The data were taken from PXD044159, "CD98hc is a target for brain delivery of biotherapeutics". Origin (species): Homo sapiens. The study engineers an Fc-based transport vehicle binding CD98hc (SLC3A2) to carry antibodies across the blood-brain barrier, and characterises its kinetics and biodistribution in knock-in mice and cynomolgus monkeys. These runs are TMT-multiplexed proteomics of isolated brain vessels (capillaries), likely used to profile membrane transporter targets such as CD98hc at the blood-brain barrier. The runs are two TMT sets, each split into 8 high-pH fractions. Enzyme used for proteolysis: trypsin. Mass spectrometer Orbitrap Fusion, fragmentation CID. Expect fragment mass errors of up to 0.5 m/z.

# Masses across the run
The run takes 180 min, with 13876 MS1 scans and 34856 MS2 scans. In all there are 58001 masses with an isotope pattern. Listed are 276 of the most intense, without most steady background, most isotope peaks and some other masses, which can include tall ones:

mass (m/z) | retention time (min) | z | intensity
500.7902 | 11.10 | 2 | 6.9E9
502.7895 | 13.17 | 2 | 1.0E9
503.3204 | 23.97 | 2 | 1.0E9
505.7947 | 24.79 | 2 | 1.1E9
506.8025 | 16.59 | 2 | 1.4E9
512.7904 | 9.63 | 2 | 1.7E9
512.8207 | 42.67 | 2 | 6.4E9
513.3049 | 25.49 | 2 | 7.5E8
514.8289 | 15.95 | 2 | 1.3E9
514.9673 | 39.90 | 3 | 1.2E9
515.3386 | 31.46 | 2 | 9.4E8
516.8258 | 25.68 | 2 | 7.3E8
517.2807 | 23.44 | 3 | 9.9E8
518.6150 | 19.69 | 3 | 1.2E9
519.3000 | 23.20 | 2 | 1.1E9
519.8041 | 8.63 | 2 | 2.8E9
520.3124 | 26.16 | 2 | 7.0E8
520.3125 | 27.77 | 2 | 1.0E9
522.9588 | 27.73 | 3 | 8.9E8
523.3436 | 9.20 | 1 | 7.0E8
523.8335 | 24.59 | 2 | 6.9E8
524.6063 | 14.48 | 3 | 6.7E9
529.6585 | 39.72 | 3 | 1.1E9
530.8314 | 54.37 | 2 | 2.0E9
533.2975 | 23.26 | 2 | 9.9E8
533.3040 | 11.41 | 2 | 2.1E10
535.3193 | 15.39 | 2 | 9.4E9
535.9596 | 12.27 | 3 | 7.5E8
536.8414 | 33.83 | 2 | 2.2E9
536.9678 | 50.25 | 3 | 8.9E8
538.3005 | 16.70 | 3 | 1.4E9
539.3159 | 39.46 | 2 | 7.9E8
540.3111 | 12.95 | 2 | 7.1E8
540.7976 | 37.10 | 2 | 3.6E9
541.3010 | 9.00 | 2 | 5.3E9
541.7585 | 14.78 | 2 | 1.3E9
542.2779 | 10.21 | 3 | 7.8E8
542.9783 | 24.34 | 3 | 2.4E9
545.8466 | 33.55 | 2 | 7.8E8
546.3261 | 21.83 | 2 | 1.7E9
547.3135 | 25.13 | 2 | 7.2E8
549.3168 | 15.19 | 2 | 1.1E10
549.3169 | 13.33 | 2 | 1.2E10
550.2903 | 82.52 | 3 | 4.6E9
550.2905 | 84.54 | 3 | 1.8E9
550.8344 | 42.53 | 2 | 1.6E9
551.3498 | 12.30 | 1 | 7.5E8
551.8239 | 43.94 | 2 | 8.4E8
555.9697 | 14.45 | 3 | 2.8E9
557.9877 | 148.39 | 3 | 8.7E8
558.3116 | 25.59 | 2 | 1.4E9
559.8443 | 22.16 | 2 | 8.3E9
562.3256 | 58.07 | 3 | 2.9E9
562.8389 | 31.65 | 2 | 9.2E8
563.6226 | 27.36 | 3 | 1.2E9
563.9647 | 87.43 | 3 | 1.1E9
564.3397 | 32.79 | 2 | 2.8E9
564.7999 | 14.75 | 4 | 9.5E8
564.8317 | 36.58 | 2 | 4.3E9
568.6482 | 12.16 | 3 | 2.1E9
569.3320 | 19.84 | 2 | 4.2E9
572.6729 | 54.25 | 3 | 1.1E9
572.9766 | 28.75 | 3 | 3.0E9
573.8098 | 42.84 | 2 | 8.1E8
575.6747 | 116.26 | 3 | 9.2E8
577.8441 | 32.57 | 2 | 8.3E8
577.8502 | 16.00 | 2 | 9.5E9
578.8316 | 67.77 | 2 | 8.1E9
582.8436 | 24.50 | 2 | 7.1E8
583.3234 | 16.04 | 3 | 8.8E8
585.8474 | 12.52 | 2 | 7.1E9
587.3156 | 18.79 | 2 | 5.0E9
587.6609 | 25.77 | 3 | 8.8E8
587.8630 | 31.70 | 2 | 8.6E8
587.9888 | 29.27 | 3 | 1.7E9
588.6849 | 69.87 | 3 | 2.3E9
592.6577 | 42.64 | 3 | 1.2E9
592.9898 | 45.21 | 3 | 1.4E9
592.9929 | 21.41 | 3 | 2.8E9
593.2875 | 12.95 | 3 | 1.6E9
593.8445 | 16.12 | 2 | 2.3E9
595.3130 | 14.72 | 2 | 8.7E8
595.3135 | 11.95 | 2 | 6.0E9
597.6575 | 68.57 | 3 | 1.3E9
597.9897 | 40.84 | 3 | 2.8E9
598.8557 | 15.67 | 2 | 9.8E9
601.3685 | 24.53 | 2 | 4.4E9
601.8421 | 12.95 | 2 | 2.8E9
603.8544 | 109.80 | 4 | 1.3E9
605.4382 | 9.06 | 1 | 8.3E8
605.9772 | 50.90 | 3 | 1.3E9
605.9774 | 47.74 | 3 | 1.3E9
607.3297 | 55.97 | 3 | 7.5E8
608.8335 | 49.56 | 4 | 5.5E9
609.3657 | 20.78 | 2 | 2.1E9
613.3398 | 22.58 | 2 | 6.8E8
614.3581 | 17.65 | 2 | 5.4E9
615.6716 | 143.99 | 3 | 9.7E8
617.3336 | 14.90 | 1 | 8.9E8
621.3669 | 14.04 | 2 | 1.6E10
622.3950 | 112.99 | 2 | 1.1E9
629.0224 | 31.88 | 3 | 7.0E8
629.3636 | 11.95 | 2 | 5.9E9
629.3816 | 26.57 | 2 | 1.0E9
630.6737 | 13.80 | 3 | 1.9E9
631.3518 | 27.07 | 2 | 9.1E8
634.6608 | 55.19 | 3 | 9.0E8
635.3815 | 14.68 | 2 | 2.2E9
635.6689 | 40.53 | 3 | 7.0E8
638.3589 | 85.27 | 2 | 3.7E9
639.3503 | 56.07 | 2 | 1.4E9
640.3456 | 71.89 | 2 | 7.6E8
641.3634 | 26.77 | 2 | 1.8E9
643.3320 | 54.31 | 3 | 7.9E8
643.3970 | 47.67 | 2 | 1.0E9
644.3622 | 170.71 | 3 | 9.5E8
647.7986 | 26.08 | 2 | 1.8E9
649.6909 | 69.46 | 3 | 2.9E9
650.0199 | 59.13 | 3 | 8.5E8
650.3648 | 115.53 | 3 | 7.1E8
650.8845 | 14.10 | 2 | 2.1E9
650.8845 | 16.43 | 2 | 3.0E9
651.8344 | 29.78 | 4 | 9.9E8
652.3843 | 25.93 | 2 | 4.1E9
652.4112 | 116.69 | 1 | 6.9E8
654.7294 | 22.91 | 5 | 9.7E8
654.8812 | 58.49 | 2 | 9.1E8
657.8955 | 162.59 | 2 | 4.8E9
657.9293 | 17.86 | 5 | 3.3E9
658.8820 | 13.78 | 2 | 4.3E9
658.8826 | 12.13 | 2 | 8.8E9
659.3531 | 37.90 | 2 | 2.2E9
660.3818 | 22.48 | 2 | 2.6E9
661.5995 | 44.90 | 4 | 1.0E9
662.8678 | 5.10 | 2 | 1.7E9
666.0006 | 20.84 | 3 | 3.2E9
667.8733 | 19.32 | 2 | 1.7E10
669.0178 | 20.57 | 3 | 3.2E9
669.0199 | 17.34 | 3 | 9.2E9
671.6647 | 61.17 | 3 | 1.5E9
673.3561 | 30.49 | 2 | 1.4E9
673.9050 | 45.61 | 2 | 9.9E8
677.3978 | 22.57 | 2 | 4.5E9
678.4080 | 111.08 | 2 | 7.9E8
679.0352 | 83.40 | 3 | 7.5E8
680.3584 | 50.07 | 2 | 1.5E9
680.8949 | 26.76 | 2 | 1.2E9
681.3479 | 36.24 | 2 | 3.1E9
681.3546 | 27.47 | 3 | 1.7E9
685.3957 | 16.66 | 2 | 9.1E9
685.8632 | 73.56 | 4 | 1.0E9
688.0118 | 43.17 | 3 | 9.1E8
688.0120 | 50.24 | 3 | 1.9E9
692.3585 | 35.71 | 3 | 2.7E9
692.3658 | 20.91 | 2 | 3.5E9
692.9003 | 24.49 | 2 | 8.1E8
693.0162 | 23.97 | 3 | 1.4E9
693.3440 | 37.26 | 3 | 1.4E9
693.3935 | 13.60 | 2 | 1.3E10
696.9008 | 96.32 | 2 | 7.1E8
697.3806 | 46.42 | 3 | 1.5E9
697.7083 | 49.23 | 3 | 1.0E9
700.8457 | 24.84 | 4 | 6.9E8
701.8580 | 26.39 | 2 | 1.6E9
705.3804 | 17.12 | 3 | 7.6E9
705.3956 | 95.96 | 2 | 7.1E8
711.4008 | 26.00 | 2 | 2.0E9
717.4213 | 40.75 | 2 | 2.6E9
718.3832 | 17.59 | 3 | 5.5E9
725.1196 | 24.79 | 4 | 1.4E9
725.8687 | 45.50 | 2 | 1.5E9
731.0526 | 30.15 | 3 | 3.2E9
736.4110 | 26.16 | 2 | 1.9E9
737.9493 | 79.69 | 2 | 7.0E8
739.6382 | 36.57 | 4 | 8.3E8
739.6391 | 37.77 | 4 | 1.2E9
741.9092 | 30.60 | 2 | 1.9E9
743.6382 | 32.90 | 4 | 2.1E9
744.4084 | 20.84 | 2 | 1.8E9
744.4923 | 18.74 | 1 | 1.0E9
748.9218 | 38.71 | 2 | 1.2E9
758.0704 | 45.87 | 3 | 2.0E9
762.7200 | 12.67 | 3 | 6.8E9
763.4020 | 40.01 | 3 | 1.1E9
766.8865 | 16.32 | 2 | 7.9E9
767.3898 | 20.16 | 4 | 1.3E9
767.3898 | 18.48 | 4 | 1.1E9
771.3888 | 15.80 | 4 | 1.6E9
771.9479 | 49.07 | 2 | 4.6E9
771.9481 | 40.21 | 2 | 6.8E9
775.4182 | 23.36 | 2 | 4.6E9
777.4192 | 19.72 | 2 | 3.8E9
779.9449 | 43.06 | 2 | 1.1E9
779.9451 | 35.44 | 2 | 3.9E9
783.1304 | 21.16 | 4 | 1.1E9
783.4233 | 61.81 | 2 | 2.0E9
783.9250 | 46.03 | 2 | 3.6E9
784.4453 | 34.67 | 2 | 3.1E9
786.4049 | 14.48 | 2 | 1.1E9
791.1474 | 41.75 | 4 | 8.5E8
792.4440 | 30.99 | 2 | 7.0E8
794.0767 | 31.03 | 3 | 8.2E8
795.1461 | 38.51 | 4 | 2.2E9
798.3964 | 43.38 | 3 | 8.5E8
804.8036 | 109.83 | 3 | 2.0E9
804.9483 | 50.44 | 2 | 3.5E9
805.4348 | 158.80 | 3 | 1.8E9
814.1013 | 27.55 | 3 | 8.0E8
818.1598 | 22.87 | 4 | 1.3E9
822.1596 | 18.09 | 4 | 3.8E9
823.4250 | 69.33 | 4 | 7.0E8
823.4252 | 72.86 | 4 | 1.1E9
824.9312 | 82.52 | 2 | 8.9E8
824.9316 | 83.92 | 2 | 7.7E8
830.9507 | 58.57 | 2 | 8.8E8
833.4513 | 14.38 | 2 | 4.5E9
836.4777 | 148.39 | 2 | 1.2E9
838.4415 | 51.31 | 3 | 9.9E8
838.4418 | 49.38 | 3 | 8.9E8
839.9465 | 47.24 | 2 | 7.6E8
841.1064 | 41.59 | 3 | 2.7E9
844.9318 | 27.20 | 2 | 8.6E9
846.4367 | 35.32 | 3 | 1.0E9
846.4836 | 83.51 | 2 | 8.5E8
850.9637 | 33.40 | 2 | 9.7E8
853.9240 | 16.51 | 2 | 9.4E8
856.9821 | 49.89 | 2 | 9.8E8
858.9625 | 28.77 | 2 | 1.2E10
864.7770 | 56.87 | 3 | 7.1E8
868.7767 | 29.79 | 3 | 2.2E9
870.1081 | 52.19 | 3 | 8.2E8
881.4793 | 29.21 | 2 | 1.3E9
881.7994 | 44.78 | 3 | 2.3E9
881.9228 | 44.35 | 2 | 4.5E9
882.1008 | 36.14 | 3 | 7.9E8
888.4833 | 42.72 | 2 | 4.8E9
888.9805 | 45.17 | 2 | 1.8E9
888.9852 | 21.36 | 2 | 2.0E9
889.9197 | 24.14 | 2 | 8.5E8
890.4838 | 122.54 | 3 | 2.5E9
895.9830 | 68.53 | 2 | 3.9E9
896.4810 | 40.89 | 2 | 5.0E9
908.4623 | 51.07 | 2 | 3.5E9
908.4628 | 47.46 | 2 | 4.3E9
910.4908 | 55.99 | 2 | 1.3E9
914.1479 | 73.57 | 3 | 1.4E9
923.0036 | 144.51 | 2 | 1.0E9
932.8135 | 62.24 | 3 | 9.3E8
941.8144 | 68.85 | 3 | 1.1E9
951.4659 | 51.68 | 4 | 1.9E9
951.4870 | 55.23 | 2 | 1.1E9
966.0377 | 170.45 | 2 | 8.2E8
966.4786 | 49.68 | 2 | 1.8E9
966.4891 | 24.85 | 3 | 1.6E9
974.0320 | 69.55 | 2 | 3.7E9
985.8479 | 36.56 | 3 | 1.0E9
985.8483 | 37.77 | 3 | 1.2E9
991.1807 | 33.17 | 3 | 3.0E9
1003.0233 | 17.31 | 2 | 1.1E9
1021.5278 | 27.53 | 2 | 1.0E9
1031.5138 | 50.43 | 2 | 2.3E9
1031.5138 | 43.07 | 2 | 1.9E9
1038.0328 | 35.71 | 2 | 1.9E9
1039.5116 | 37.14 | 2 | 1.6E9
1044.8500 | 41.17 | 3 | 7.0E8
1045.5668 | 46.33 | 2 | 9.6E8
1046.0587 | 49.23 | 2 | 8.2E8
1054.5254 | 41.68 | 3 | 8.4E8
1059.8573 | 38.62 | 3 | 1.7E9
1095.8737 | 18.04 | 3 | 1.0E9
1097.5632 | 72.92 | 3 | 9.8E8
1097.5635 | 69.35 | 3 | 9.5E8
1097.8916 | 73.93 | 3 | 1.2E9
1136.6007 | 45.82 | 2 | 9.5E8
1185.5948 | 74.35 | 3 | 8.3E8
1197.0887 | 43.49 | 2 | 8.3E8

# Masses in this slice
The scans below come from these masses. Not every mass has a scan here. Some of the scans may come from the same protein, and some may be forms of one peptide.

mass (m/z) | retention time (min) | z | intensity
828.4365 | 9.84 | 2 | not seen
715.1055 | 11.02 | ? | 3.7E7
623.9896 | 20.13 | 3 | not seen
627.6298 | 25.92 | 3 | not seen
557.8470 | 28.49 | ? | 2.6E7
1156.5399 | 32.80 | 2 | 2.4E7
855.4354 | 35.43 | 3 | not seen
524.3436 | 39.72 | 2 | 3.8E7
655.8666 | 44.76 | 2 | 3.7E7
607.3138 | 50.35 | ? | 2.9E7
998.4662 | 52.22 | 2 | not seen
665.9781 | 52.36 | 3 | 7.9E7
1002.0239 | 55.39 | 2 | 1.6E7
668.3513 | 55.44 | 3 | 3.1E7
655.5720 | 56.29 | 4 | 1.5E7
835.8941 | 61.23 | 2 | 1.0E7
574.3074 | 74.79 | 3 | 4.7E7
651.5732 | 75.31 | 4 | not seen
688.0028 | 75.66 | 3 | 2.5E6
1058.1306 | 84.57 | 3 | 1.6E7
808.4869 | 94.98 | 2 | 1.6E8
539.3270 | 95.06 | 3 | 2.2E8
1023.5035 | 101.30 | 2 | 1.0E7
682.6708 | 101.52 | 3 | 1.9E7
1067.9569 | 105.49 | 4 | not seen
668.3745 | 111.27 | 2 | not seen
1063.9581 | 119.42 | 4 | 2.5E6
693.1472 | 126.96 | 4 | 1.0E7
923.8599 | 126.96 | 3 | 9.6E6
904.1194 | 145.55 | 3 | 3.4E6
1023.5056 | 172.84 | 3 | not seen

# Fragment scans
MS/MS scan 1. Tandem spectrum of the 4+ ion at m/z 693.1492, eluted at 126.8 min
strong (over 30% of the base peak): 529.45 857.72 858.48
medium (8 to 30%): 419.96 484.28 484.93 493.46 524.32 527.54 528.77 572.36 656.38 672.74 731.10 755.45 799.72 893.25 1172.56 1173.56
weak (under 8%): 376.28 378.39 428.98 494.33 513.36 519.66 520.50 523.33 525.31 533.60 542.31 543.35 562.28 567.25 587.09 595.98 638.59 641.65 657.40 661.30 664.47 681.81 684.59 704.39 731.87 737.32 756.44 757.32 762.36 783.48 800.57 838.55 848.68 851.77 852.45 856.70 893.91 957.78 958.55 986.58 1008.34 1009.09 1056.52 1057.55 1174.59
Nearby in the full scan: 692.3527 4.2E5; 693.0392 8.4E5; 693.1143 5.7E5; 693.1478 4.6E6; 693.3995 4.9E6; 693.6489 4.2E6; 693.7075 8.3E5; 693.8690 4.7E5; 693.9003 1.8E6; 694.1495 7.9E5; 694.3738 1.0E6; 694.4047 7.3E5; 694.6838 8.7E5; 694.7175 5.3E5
Leading candidate: (tmt)-AELLVTEAPSK(tmt)PITVTVEEQ(deam)R - 95%
Protein: Basement membrane-specific heparan sulfate proteoglycan core protein (HSPG2, P98160)
What each peak is: 493.46 b7++, 528.77 b8++, 562.28 y4, 572.36 y13+++, 656.38 b4, 657.40 b4 13C, 661.30 y5, 672.74 y16+++, 755.45 b5, 756.44 b5 13C, 762.36 y6, 799.72 b11++, 838.55 b6-H2O, 856.70 b6, 857.72 y13++, 893.25 y14++, 1056.52 b8, 1172.56 y10

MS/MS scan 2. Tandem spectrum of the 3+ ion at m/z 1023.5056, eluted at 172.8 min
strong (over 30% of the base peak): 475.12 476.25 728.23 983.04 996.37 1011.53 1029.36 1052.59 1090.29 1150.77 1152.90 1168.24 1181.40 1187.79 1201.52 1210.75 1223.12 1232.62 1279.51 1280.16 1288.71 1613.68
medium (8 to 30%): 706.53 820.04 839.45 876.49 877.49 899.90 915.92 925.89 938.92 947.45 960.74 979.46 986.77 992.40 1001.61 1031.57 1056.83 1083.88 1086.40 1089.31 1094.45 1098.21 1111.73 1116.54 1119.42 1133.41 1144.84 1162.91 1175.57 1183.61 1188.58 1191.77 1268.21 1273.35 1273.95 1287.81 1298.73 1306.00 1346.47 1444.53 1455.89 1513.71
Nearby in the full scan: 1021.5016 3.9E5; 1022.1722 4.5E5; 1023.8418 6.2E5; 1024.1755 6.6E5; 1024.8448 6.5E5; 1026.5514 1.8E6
Leading candidate: (tmt)-YTLSYTAGPQGSPLSDPDVQITGNNIM - 60%
Protein: Basement membrane-specific heparan sulfate proteoglycan core protein (HSPG2, P98160), if the peptide is right
What each peak is: 839.45 b5-H2O, 983.04 b17++, 1029.36 b7, 1031.57 b18-H2O++, 1086.40 b8, 1090.29 b19++, 1183.61 b9, 1201.52 y11, 1210.75 b21++, 1346.47 b24++, 1613.68 y15

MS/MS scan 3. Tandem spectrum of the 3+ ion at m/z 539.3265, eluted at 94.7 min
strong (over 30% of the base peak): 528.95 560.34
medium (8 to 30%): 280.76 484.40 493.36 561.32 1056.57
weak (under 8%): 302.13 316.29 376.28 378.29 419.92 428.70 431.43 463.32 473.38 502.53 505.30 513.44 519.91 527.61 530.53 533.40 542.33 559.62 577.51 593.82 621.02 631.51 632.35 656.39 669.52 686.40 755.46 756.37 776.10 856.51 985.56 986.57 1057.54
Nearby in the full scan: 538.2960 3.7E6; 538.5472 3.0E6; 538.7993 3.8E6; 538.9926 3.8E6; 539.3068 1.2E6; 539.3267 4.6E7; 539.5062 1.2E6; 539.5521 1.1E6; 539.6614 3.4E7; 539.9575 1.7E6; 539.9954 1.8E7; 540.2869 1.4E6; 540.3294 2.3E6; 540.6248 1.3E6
Compared with scan 1, this peptide measures about 1153.61 Da lighter. Recurring here: that scan's b4, b5, b6, b7++, b8 and b8++. Moved by the same mass, divided by the ion's charge: that scan's y13++ to 280.76 (y3++ here), y14++ to 316.29 (y4++ here).
Leading candidate: (tmt)-AELLVTEAPSK(tmt) - 99%
Protein: Basement membrane-specific heparan sulfate proteoglycan core protein (HSPG2, P98160)
What each peak is: 280.76 y3++, 316.29 y4++, 376.28 y1, 419.92 b6-H2O++, 428.70 b6++, 463.32 y2, 484.40 b7-H2O++, 493.36 b7++, 528.95 b8++, 533.40 precursor-H2O+++, 560.34 y3, 561.32 y3 13C, 621.02 b10++, 631.51 y4, 632.35 y4 13C, 656.39 b4, 755.46 b5, 756.37 b5 13C, 856.51 b6, 985.56 b7, 986.57 b7 13C, 1056.57 b8, 1057.54 b8 13C

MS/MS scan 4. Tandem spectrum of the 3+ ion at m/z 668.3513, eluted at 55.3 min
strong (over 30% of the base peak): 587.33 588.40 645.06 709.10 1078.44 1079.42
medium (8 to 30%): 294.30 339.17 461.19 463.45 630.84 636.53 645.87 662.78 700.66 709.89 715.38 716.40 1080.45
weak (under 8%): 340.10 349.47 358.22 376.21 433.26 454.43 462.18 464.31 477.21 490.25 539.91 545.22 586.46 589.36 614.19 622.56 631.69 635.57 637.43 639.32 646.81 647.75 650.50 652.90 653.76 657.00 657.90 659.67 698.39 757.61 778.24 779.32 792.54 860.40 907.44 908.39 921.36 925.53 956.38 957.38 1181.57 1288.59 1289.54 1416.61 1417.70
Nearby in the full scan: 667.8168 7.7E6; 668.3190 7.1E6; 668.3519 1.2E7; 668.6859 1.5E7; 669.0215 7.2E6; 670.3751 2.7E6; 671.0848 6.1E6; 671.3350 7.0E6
Leading candidate: (tmt)-C(cam)APGYEGNPIQPGGK(tmt) - 99%
Protein: Basement membrane-specific heparan sulfate proteoglycan core protein (HSPG2, P98160)
What each peak is: 294.30 y4++, 376.21 y1, 461.19 b2, 462.18 b2 13C, 463.45 y7++, 490.25 y3, 587.33 y4, 645.06 b10++, 698.39 y5-NH3, 709.10 b11++, 715.38 y5, 716.40 y5 13C, 778.24 b5, 907.44 b6, 908.39 b6 13C, 925.53 y7, 1078.44 b8, 1288.59 b10, 1416.61 b11

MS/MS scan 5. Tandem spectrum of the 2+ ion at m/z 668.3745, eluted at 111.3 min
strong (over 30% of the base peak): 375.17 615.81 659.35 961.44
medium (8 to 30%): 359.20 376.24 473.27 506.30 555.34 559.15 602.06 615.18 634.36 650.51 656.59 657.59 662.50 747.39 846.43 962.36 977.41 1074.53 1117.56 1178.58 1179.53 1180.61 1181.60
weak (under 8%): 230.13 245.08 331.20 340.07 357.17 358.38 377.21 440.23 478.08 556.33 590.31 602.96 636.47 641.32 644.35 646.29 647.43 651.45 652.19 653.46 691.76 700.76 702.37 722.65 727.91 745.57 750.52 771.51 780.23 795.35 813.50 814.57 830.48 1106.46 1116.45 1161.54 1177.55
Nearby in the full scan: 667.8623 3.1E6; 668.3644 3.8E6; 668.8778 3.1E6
Leading candidate: (tmt)-EFQLVDLSR - 99%
Protein: Basement membrane-specific heparan sulfate proteoglycan core protein (HSPG2, P98160)
What each peak is: 245.08 y2-NH3, 331.20 a1, 357.17 y3-H2O, 359.20 b1, 375.17 y3, 376.24 y3 13C, 473.27 y4-NH3, 506.30 b2, 634.36 b3, 659.35 precursor-H2O++, 702.37 y6, 747.39 b4, 830.48 y7, 846.43 b5, 961.44 b6, 962.36 b6 13C, 977.41 y8, 1074.53 b7, 1161.54 b8

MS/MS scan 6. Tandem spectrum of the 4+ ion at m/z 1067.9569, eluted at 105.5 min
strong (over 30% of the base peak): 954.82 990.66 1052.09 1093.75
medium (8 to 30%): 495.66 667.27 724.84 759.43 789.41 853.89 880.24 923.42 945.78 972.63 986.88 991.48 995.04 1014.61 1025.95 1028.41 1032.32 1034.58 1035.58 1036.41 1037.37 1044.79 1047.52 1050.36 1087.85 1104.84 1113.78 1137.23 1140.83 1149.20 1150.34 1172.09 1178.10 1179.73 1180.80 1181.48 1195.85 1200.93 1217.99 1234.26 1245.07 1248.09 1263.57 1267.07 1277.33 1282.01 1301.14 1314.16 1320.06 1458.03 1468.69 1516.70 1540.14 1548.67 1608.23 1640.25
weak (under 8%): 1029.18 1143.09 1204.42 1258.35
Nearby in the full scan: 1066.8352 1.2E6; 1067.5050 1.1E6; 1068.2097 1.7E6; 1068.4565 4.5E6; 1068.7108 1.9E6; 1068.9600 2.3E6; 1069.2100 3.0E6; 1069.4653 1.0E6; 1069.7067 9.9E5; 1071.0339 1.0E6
Leading candidate: (tmt)-MC(cam)IPASFHC(cam)DEESDC(cam)PDRSDEFGC(cam)M(ox)PPQVVTPPR - 98%
Protein: Basement membrane-specific heparan sulfate proteoglycan core protein (HSPG2, P98160)
What each peak is: 667.27 b9++, 724.84 b10++, 789.41 b11++, 853.89 b12++, 954.82 b14++, 972.63 y9-H2O or b22+++, 990.66 y9, 991.48 y9 13C, 995.04 y17++, 1052.09 y18++, 1093.75 b25+++, 1140.83 b17++, 1181.48 y20++, 1282.01 y22++, 1301.14 b31+++, 1320.06 b20++, 1458.03 b22++, 1468.69 y25++, 1548.67 y26++, 1640.25 b25++

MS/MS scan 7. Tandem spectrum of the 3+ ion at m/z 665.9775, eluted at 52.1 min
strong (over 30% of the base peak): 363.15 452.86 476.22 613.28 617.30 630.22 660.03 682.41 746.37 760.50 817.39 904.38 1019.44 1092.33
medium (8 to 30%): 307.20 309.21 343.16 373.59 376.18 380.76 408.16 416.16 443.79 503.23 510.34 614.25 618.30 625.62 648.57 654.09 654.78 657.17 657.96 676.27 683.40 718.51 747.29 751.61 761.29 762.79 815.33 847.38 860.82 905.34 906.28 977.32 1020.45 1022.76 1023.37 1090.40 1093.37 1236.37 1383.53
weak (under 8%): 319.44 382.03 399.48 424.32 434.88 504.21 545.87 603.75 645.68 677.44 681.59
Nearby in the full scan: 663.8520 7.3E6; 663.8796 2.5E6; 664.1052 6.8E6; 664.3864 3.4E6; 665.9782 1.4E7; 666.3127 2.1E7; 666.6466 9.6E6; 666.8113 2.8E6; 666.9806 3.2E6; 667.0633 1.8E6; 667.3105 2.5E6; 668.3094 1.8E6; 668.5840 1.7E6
Leading candidate: (tmt)-LC(cam)NEC(cam)ADGSFHLSTR - 99%
Protein: Basement membrane-specific heparan sulfate proteoglycan core protein (HSPG2, P98160)
What each peak is: 307.20 y5++, 343.16 b1, 363.15 y3, 380.76 y6++, 424.32 y7++, 443.79 y8-H2O++, 452.86 y8++, 476.22 y4, 503.23 b2, 504.21 b2 13C, 510.34 y9++, 545.87 y10++, 613.28 y5, 614.25 y5 13C, 617.30 b3, 618.30 b3 13C, 625.62 y11++, 660.03 precursor-H2O+++, 746.37 b4, 760.50 y6, 817.39 b12++, 847.38 y7, 860.82 b13++, 904.38 y8, 905.34 y8 13C, 906.28 b5, 977.32 b6, 1019.44 y9, 1020.45 y9 13C, 1090.40 y10, 1092.33 b7, 1093.37 b7 13C, 1236.37 b9, 1383.53 b10

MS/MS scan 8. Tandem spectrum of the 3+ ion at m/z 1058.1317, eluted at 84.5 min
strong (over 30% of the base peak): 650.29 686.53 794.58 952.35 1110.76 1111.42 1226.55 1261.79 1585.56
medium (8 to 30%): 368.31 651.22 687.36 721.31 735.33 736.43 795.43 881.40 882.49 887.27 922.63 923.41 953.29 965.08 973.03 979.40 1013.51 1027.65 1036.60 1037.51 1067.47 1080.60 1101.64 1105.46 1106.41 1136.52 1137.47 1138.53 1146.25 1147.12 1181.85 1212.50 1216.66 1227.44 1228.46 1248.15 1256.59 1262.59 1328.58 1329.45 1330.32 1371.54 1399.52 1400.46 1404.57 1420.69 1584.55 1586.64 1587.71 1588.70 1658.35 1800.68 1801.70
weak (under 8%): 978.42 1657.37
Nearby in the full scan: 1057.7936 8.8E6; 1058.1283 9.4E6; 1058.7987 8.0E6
Leading candidate: (tmt)-RFSDTC(cam)FLDTDGQATC(cam)DAC(cam)APGYTGR with an M+1 precursor - 75% or (tmt)-RFSDTC(cam)FLDTDGQ(deam)ATC(cam)DAC(cam)APGYTGR - 15%
Deamidation and a 13C precursor both add about 1 Da.
Protein: Basement membrane-specific heparan sulfate proteoglycan core protein (HSPG2, P98160)
What each peak is for the leading candidate: 368.31 b4++, 650.29 y6, 651.22 y6 13C, 686.53 b9++, 721.31 y7, 735.33 b4, 794.58 b11++, 881.40 y8, 887.27 b13++, 922.63 b14++, 952.35 y9, 953.29 y9 13C, 973.03 b15++, 978.42 b6-H2O, 979.40 b6-NH3, 1067.47 y10, 1101.64 b17-H2O++, 1110.76 b17++, 1137.47 b18-NH3++ or b18-H2O++, 1146.25 b18++, 1227.44 y11, 1228.46 y11 13C, 1256.59 b8, 1261.79 b20++, 1328.58 y12, 1329.45 y12 13C, 1371.54 b9, 1399.52 y13, 1584.55 y15, 1800.68 y17

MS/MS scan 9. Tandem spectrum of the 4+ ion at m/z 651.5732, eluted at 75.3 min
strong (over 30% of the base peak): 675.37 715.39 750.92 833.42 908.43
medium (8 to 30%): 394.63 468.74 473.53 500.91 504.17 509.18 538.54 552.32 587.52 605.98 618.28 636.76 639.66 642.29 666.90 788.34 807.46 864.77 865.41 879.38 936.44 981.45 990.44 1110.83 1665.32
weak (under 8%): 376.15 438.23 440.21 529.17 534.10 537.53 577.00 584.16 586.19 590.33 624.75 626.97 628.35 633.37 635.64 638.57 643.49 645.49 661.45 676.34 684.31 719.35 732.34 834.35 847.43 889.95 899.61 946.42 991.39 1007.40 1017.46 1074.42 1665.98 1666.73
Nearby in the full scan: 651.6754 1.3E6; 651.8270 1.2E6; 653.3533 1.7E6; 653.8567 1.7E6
Leading candidate: (tmt)-MASVGLSDIAM(ox)DTTVTHATSHGR - 99%
Protein: Basement membrane-specific heparan sulfate proteoglycan core protein (HSPG2, P98160)
What each peak is: 394.63 b6++, 500.91 y14+++, 538.54 y15+++, 552.32 b9++, 577.00 y16+++, 584.16 y11++, 590.33 a4, 605.98 y17+++, 618.28 b4, 628.35 y6, 642.29 y12++, 661.45 b11++, 675.37 b5, 676.34 b5 13C, 715.39 y13++, 750.92 y14++, 788.34 b6, 807.46 y15++, 847.43 a7, 864.77 y16++, 908.43 y17++, 990.44 b8, 991.39 b8 13C, 1074.42 b19++

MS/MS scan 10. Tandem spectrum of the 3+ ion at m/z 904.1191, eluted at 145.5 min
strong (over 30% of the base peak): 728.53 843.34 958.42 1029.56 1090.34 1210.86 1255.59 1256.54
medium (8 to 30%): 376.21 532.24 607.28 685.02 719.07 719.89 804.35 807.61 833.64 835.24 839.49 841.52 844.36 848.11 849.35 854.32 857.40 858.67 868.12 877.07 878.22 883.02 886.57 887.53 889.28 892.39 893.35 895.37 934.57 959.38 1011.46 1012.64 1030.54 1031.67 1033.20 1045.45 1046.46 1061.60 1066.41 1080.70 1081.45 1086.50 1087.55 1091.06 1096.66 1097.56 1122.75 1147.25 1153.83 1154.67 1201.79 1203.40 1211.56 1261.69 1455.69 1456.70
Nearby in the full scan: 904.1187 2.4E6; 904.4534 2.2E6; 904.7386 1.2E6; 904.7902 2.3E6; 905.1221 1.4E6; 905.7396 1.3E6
Leading candidate: (tmt)-YTLSYTAGPQGSPLSDPDVQITGN - 90%
Protein: Basement membrane-specific heparan sulfate proteoglycan core protein (HSPG2, P98160)
What each peak is: 532.24 y5, 607.28 b3, 728.53 b12++, 833.64 b14++, 839.49 b5-H2O, 843.34 y8, 844.36 y8 13C, 857.40 b5, 877.07 b15++, 934.57 b16++, 958.42 y9 or b6, 1011.46 b7-H2O, 1029.56 b7, 1030.54 b7 13C, 1045.45 y10, 1046.46 y10 13C, 1086.50 b8, 1087.55 b8 13C, 1090.34 b19++, 1201.79 b21-H2O++, 1210.86 b21++, 1255.59 y12, 1256.54 y12 13C, 1455.69 b12, 1456.70 b12 13C

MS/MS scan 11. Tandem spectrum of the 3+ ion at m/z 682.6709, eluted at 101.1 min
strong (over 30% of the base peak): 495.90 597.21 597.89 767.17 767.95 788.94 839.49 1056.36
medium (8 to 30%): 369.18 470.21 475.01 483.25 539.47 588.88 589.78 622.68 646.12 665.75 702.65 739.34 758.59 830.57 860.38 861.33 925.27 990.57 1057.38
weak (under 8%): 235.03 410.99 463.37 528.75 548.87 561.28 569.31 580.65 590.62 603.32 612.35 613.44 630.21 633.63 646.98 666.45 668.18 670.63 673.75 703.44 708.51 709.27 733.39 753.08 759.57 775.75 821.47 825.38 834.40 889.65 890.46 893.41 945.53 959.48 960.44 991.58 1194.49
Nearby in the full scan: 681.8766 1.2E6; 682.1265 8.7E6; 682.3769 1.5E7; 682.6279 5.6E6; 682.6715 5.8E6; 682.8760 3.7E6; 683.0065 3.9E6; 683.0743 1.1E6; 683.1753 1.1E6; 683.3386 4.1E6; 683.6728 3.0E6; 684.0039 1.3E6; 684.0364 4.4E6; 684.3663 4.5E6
Leading candidate: (tmt)-SDEFGC(cam)MPPQVVTPPR - 90%
Protein: Basement membrane-specific heparan sulfate proteoglycan core protein (HSPG2, P98160)
What each peak is: 369.18 y3, 470.21 y4, 495.90 y9++, 569.31 y5, 739.34 b11++, 788.94 b12++, 830.57 b13-H2O++, 839.49 b13++, 893.41 y8, 925.27 b6, 990.57 y9, 991.58 y9 13C, 1056.36 b7, 1057.38 b7 13C

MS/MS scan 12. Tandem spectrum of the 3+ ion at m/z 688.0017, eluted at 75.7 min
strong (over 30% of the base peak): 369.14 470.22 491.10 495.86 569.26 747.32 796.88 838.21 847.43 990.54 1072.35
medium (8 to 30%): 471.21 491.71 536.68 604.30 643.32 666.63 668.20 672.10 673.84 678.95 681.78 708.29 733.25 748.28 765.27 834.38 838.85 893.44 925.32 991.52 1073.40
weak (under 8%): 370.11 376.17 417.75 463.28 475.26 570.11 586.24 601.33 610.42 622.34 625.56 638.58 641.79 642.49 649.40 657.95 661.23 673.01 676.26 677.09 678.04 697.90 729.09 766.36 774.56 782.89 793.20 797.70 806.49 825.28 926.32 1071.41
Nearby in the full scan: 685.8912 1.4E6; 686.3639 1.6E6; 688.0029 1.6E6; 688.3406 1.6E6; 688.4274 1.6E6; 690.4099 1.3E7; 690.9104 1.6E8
Relative to scan 11, this peptide measures about 15.99 Da heavier. The peaks in common include that scan's b6, y3, y4, y5, y8, y9 and y9++. Moved by the same mass, divided by the ion's charge: scan 11's b7 to 1072.35, b12++ to 796.88, b13++ to 847.43.
Leading candidate: (tmt)-SDEFGC(cam)M(ox)PPQVVTPPR - 99%
Protein: Basement membrane-specific heparan sulfate proteoglycan core protein (HSPG2, P98160)
What each peak is: 369.14 y3, 370.11 y3 13C, 470.22 y4, 471.21 y4 13C, 495.86 y9++, 536.68 b7++, 569.26 y5, 570.11 y5 13C, 649.40 y11++, 668.20 y6, 697.90 b10++, 708.29 b4, 747.32 b11++ or b5-H2O, 765.27 b5, 766.36 b5 13C, 796.88 b12++, 847.43 b13++, 893.44 y8, 925.32 b6, 926.32 b6 13C, 990.54 y9, 991.52 y9 13C, 1072.35 b7, 1073.40 b7 13C

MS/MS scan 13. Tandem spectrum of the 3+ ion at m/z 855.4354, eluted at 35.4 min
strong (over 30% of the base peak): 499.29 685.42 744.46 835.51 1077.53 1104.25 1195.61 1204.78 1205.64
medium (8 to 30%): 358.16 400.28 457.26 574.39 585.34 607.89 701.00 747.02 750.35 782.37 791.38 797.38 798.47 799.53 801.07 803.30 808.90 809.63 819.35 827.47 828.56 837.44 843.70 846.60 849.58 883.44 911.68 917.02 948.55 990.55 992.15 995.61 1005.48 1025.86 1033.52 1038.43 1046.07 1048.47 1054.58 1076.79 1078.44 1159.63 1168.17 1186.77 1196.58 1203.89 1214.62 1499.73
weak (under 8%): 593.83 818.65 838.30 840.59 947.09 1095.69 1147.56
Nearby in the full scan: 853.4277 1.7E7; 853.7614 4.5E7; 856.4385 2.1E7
Leading candidate: (tmt)-QVQFSEEHWVHESGRPVQR - 99%
Protein: Basement membrane-specific heparan sulfate proteoglycan core protein (HSPG2, P98160)
What each peak is: 358.16 b1, 400.28 y7++, 457.26 b2, 499.29 y4, 585.34 b3, 607.89 b8++, 701.00 b9++, 744.46 y12++, 750.35 b10++, 782.37 y7-NH3, 799.53 y7, 808.90 y13++, 819.35 b5 or b11++, 849.58 precursor-H2O+++, 883.44 b12++, 917.02 y15++, 948.55 b6, 990.55 y16++, 1033.52 b15++, 1054.58 y17++, 1077.53 b7, 1078.44 b7 13C, 1104.25 y18++, 1147.56 y10-NH3, 1195.61 b18++, 1214.62 b8, 1499.73 b10

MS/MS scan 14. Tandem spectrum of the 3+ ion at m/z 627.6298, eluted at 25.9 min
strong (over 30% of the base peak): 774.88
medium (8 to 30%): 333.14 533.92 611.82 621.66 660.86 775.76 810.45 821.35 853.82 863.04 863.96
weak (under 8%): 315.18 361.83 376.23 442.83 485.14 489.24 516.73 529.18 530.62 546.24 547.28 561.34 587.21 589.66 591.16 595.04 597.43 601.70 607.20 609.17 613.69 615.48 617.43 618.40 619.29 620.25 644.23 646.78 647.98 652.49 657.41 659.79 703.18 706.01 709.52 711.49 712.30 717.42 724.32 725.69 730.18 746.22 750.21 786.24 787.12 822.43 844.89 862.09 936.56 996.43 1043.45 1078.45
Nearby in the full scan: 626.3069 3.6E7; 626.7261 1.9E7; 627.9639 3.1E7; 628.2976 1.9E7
Leading candidate: (tmt)-C(cam)RPC(cam)PC(cam)PYIDASR - 99%
Protein: Basement membrane-specific heparan sulfate proteoglycan core protein (HSPG2, P98160)
What each peak is: 315.18 y3-H2O, 333.14 y3, 546.24 b2, 561.34 y5, 621.66 precursor-H2O+++, 660.86 b8++, 717.42 b9++, 774.88 b10++, 810.45 b11++, 821.35 y7, 822.43 y7 13C, 853.82 b12++, 1078.45 y9

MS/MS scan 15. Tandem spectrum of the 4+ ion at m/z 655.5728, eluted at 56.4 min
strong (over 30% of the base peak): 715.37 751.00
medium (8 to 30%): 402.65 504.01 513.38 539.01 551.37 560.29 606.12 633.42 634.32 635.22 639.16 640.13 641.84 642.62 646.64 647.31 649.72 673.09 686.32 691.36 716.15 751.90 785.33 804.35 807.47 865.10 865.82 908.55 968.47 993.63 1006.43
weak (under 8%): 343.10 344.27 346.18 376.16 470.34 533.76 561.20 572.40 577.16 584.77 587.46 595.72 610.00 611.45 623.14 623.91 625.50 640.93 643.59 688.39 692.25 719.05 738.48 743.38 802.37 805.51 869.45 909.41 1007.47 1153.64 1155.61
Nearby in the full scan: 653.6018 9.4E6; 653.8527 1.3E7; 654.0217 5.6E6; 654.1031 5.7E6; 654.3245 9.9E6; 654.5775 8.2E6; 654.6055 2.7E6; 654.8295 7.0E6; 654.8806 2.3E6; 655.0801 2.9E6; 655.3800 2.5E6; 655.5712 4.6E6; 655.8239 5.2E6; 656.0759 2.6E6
Relative to scan 9, this peptide measures about 16.00 Da heavier. Recurring here: that scan's y12++, y13++, y14++, y15++, y16++ and y17++. Shifted by that mass: that scan's b4 to 634.32, b5 to 691.36, b6 to 804.35, b8 to 1006.43.
Leading candidate: (tmt)-M(ox)ASVGLSDIAM(ox)DTTVTHATSHGR - 90%
Protein: Basement membrane-specific heparan sulfate proteoglycan core protein (HSPG2, P98160)
What each peak is: 533.76 y10++, 634.32 b4, 641.84 y12++, 691.36 b5, 692.25 b5 13C, 715.37 y13++, 751.00 y14++, 804.35 b6, 805.51 b6 13C, 807.47 y15++, 865.10 y16++, 908.55 y17++, 993.63 y19++, 1006.43 b8, 1007.47 b8 13C

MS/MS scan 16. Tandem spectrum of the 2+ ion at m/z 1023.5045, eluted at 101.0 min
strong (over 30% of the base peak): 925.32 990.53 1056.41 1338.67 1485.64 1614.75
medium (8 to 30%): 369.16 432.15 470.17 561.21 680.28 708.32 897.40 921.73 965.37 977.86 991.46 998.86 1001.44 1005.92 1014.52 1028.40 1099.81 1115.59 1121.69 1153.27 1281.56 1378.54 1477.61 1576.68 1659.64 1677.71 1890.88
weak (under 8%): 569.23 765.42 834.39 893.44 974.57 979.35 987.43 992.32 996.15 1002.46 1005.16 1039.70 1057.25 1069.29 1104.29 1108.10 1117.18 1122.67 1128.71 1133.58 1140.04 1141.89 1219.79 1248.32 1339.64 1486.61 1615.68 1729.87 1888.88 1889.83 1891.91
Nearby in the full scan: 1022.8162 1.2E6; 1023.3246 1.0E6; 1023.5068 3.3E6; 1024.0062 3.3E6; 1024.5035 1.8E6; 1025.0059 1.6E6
The same neutral mass as scan 11, at another charge and at about the same time. Recurring here: that scan's b6, b7, y3, y4, y5, y8 and y9.
Leading candidate: (tmt)-SDEFGC(cam)MPPQVVTPPR - 99%
Protein: Basement membrane-specific heparan sulfate proteoglycan core protein (HSPG2, P98160)
What each peak is: 369.16 y3, 432.15 b2, 470.17 y4, 561.21 b3, 569.23 y5, 680.28 a4, 708.32 b4, 765.42 b5, 893.44 y8, 897.40 a6, 925.32 b6, 990.53 y9, 991.46 y9 13C, 1014.52 precursor-H2O++, 1028.40 a7, 1056.41 b7, 1057.25 b7 13C, 1121.69 y10, 1122.67 y10 13C, 1281.56 y11, 1338.67 y12, 1339.64 y12 13C, 1378.54 b10, 1477.61 b11, 1485.64 y13, 1486.61 y13 13C, 1576.68 b12, 1614.75 y14, 1615.68 y14 13C, 1659.64 b13-H2O, 1677.71 b13, 1729.87 y15

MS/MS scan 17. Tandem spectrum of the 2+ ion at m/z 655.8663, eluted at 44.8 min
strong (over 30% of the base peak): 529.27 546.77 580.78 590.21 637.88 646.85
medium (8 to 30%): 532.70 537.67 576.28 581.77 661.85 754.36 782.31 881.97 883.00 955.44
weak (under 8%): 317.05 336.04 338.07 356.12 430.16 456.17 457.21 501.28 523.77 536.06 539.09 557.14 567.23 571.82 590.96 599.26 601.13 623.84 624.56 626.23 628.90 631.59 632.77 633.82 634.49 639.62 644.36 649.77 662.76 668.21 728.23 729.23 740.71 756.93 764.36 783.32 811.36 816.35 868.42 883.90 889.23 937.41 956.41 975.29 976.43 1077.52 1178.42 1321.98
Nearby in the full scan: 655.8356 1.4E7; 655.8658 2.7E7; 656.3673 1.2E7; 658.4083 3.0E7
Leading candidate: (tmt)-SIVPQGGSHSL - 99%
Protein: Basement membrane-specific heparan sulfate proteoglycan core protein (HSPG2, P98160)
What each peak is: 317.05 b1, 338.07 y3-H2O, 356.12 y3, 430.16 b2, 501.28 a3, 529.27 b3, 537.67 b9-H2O++, 539.09 y6-H2O, 546.77 b9++, 557.14 y6, 590.21 b10++, 626.23 b4, 646.85 precursor-H2O++, 668.21 y7-NH3, 754.36 b5, 764.36 y8-H2O, 782.31 y8, 783.32 y8 13C, 811.36 b6, 868.42 b7, 937.41 b8-H2O, 955.44 b8, 956.41 b8 13C, 976.43 y10-H2O

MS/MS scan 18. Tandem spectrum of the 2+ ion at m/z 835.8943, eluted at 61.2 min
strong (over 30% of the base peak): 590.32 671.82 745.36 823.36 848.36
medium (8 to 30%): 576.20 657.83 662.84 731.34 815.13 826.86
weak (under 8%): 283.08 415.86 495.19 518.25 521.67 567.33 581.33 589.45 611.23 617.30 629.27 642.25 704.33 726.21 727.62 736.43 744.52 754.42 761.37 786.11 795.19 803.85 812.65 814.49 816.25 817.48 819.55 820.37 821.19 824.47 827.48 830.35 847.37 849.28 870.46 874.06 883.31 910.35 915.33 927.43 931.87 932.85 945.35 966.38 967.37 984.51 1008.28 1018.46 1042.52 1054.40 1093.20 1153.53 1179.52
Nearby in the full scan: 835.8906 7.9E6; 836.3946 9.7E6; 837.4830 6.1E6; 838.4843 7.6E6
Leading candidate: (tmt)-C(cam)QVSGSPPHYFY - 99%
Protein: Basement membrane-specific heparan sulfate proteoglycan core protein (HSPG2, P98160)
What each peak is: 518.25 b2, 589.45 a3, 590.32 b9++, 617.30 b3, 629.27 y4, 662.84 b10-H2O++, 671.82 b10++, 704.33 b4, 726.21 y5, 745.36 b11++, 761.37 b5, 820.37 a6, 823.36 y6, 824.47 y6 13C, 826.86 precursor-H2O++, 830.35 b6-H2O, 848.36 b6, 849.28 b6 13C, 910.35 y7, 927.43 b7-H2O, 1042.52 b8, 1054.40 y9, 1179.52 b9

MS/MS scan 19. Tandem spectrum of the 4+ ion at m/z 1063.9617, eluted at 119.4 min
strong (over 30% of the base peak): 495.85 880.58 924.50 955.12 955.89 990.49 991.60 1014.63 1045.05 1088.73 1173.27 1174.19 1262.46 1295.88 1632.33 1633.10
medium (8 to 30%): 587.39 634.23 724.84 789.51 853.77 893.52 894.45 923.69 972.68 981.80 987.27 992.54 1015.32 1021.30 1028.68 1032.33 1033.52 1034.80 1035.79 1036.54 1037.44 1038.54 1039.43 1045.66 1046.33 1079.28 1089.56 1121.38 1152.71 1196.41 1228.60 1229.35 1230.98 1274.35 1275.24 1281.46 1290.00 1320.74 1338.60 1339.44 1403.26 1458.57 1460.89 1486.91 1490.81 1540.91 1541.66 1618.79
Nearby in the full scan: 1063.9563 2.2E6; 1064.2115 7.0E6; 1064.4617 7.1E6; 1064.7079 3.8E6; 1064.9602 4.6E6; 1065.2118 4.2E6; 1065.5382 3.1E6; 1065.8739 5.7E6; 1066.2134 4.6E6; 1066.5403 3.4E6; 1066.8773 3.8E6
Compared with scan 6, the neutral mass is about 15.98 Da lighter. The peaks in common include that scan's b10++, b11++, b12++, b14++ and y9. Moved by the same mass, divided by the ion's charge: scan 6's b25++ to 1632.33, b25+++ to 1088.73, y17++ to 987.27, y22++ to 1274.35, y25++ to 1460.89.
Leading candidate: (tmt)-MC(cam)IPASFHC(cam)DEESDC(cam)PDRSDEFGC(cam)MPPQVVTPPR - 99%
Protein: Basement membrane-specific heparan sulfate proteoglycan core protein (HSPG2, P98160)
What each peak is: 495.85 y9++, 587.39 b8++, 634.23 b3, 724.84 b10++, 789.51 b11++, 853.77 b12++, 880.58 b20+++, 893.52 y8, 894.45 y8 13C, 955.12 b14++, 987.27 y17++, 990.49 y9, 991.60 y9 13C, 1034.80 b15++, 1088.73 b25+++, 1121.38 y10, 1173.27 y20++ or b8, 1230.98 y21++, 1262.46 b19++, 1274.35 y22++, 1281.46 y11, 1338.60 y12 or y23++, 1403.26 y24++, 1460.89 y25++, 1486.91 b23++, 1540.91 y26++, 1632.33 b25++

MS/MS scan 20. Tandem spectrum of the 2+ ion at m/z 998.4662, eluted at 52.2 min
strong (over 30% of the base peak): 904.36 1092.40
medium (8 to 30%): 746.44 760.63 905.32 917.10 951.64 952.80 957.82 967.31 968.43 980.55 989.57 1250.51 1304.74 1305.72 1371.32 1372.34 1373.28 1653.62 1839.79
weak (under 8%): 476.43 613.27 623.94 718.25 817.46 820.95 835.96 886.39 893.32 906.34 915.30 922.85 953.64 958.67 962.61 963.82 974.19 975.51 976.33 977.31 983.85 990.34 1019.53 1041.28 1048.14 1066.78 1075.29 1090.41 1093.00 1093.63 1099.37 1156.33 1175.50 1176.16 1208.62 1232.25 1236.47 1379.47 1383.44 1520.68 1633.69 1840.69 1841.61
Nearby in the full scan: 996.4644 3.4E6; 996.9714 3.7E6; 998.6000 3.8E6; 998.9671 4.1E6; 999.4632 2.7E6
The same neutral mass as scan 7, in a different charge state and at about the same time. Recurring here: that scan's b6, b7, b9, b10, y5, y8, y9 and y10.
Leading candidate: (tmt)-LC(cam)NEC(cam)ADGSFHLSTR - 99%
Protein: Basement membrane-specific heparan sulfate proteoglycan core protein (HSPG2, P98160)
What each peak is: 613.27 y5, 718.25 a4, 746.44 b4, 886.39 y8-H2O, 904.36 y8, 905.32 y8 13C, 906.34 b5, 977.31 b6, 989.57 precursor-H2O++, 1019.53 y9, 1090.41 y10, 1092.40 b7, 1236.47 b9, 1250.51 y11, 1379.47 y12, 1383.44 b10, 1520.68 b11, 1633.69 b12, 1653.62 y14

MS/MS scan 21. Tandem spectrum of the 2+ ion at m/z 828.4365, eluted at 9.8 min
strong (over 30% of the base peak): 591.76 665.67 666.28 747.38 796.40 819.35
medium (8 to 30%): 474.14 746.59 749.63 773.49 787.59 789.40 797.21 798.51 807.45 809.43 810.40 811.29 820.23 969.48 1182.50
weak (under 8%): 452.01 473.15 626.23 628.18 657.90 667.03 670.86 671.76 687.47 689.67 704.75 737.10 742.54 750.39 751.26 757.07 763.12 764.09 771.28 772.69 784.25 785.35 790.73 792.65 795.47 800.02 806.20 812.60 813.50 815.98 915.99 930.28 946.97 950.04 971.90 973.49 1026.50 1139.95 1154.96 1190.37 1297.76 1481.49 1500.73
Leading candidate: (tmt)-EDGRPVPSGTQQR - 95%
Protein: Basement membrane-specific heparan sulfate proteoglycan core protein (HSPG2, P98160)
What each peak is: 474.14 b2, 591.76 y11++, 773.49 y7, 784.25 b5, 819.35 precursor-H2O++, 969.48 y9, 1182.50 y11

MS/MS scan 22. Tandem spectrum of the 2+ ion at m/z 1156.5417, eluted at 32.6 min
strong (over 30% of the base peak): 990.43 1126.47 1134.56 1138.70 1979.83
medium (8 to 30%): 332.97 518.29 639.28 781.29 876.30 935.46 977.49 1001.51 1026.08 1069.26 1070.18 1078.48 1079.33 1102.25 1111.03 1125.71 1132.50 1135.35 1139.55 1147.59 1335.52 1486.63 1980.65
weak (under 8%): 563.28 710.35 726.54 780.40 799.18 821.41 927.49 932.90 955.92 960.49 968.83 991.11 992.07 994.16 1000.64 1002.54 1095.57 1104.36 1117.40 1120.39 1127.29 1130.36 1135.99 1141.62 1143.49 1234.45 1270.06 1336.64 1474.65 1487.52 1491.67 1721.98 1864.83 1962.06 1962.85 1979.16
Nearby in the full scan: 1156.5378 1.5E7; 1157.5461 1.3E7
Relative to scan 14, the neutral mass is about 431.20 Da heavier. The peaks in common include that scan's y3 and y9. Shifted by that mass, divided by the ion's charge: that scan's b2 to 977.49 (b7 here), b8++ to 876.30 (b13++ here), b9++ to 932.90 (b14++ here), b10++ to 990.43 (b15++ here), b11++ to 1026.08 (b16++ here).
Leading candidate: (tmt)-ATATSC(cam)RPC(cam)PC(cam)PYIDASR - 99%
Protein: Basement membrane-specific heparan sulfate proteoglycan core protein (HSPG2, P98160)
What each peak is: 332.97 y3, 876.30 b13++, 932.90 b14++, 955.92 y16++, 960.49 b7-NH3, 977.49 b7, 990.43 b15++, 1026.08 b16++, 1078.48 y9, 1079.33 y9 13C, 1147.59 precursor-H2O++, 1234.45 b9, 1335.52 y11, 1336.64 y11 13C, 1864.83 b14, 1979.83 b15, 1980.65 b15 13C

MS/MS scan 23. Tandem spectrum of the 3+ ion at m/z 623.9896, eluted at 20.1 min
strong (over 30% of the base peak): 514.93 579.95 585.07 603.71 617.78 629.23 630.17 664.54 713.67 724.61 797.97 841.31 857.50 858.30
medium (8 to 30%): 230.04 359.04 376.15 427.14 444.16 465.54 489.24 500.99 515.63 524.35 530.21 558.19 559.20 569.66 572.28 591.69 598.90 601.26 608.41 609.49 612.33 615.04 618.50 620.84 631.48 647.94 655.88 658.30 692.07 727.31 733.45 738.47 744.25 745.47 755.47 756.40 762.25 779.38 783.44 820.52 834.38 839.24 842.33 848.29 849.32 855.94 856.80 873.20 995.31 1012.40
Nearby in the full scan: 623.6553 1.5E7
Leading candidate: (tmt)-EQ(deam)AWQRPDGQPATR - 45% or (tmt)-EQAWQRPDGQPATR with an M+1 precursor - 30% or (tmt)-EQAWQ(deam)RPDGQPATR - 10%
Protein: Basement membrane-specific heparan sulfate proteoglycan core protein (HSPG2, P98160)
What each peak is for the leading candidate: 359.04 b1, 427.14 y4-NH3, 444.16 y4, 572.28 y5, 629.23 y6, 692.07 y12++, 713.67 b10++, 727.31 b4-H2O, 744.25 y7, 756.40 y13++, 762.25 b11++, 797.97 b12++, 841.31 y8, 842.33 y8 13C, 848.29 b13++, 1012.40 b6-NH3

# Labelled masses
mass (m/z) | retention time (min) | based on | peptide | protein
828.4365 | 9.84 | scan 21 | (tmt)-EDGRPVPSGTQQR | HSPG2
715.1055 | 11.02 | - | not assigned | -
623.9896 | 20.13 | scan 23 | (tmt)-EQ(deam)AWQRPDGQPATR (modification uncertain) | HSPG2
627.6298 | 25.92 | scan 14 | (tmt)-C(cam)RPC(cam)PC(cam)PYIDASR | HSPG2
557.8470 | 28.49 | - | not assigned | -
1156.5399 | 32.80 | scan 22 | (tmt)-ATATSC(cam)RPC(cam)PC(cam)PYIDASR | HSPG2
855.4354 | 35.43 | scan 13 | (tmt)-QVQFSEEHWVHESGRPVQR | HSPG2
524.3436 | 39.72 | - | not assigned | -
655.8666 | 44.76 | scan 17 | (tmt)-SIVPQGGSHSL | HSPG2
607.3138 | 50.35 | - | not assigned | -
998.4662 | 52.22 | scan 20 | (tmt)-LC(cam)NEC(cam)ADGSFHLSTR | HSPG2
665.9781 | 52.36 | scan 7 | (tmt)-LC(cam)NEC(cam)ADGSFHLSTR | HSPG2
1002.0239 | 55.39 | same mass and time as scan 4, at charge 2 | (tmt)-C(cam)APGYEGNPIQPGGK(tmt) | HSPG2
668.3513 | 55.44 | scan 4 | (tmt)-C(cam)APGYEGNPIQPGGK(tmt) | HSPG2
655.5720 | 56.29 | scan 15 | (tmt)-M(ox)ASVGLSDIAM(ox)DTTVTHATSHGR | HSPG2
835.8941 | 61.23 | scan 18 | (tmt)-C(cam)QVSGSPPHYFY | HSPG2
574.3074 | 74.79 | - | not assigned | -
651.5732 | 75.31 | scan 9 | (tmt)-MASVGLSDIAM(ox)DTTVTHATSHGR | HSPG2
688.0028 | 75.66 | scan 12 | (tmt)-SDEFGC(cam)M(ox)PPQVVTPPR | HSPG2
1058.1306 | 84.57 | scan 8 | (tmt)-RFSDTC(cam)FLDTDGQATC(cam)DAC(cam)APGYTGR with an M+1 precursor (uncertain) | HSPG2
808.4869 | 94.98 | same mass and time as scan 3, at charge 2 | (tmt)-AELLVTEAPSK(tmt) | HSPG2
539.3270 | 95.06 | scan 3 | (tmt)-AELLVTEAPSK(tmt) | HSPG2
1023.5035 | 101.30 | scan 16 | (tmt)-SDEFGC(cam)MPPQVVTPPR | HSPG2
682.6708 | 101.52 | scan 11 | (tmt)-SDEFGC(cam)MPPQVVTPPR | HSPG2
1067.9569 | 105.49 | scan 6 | (tmt)-MC(cam)IPASFHC(cam)DEESDC(cam)PDRSDEFGC(cam)M(ox)PPQVVTPPR | HSPG2
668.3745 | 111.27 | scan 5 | (tmt)-EFQLVDLSR | HSPG2
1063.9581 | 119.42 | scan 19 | (tmt)-MC(cam)IPASFHC(cam)DEESDC(cam)PDRSDEFGC(cam)MPPQVVTPPR | HSPG2
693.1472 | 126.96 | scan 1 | (tmt)-AELLVTEAPSK(tmt)PITVTVEEQ(deam)R | HSPG2
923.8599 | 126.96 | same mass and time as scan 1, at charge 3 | (tmt)-AELLVTEAPSK(tmt)PITVTVEEQ(deam)R | HSPG2
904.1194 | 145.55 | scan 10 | (tmt)-YTLSYTAGPQGSPLSDPDVQITGN | HSPG2
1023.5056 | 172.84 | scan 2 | (tmt)-YTLSYTAGPQGSPLSDPDVQITGNNIM (uncertain) | HSPG2, if the peptide is right

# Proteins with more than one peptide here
- Scans 1, 3, 4, 5, 6, 7, 8, 9, 10, 11, 12, 13, 14, 15, 16, 17, 18, 19, 20, 21, 22 and 23: 17 peptides of Basement membrane-specific heparan sulfate proteoglycan core protein (HSPG2, P98160). These scans cover residues 380-413, 579-587, 661-679, 702-724, 806-849, 854-868, 902-916, 1061-1074, 1417-1440, 1686-1696, 1698-1709, 1713-1725 and 1759-1779 of its 4391 residues. Scan 2 may belong here too.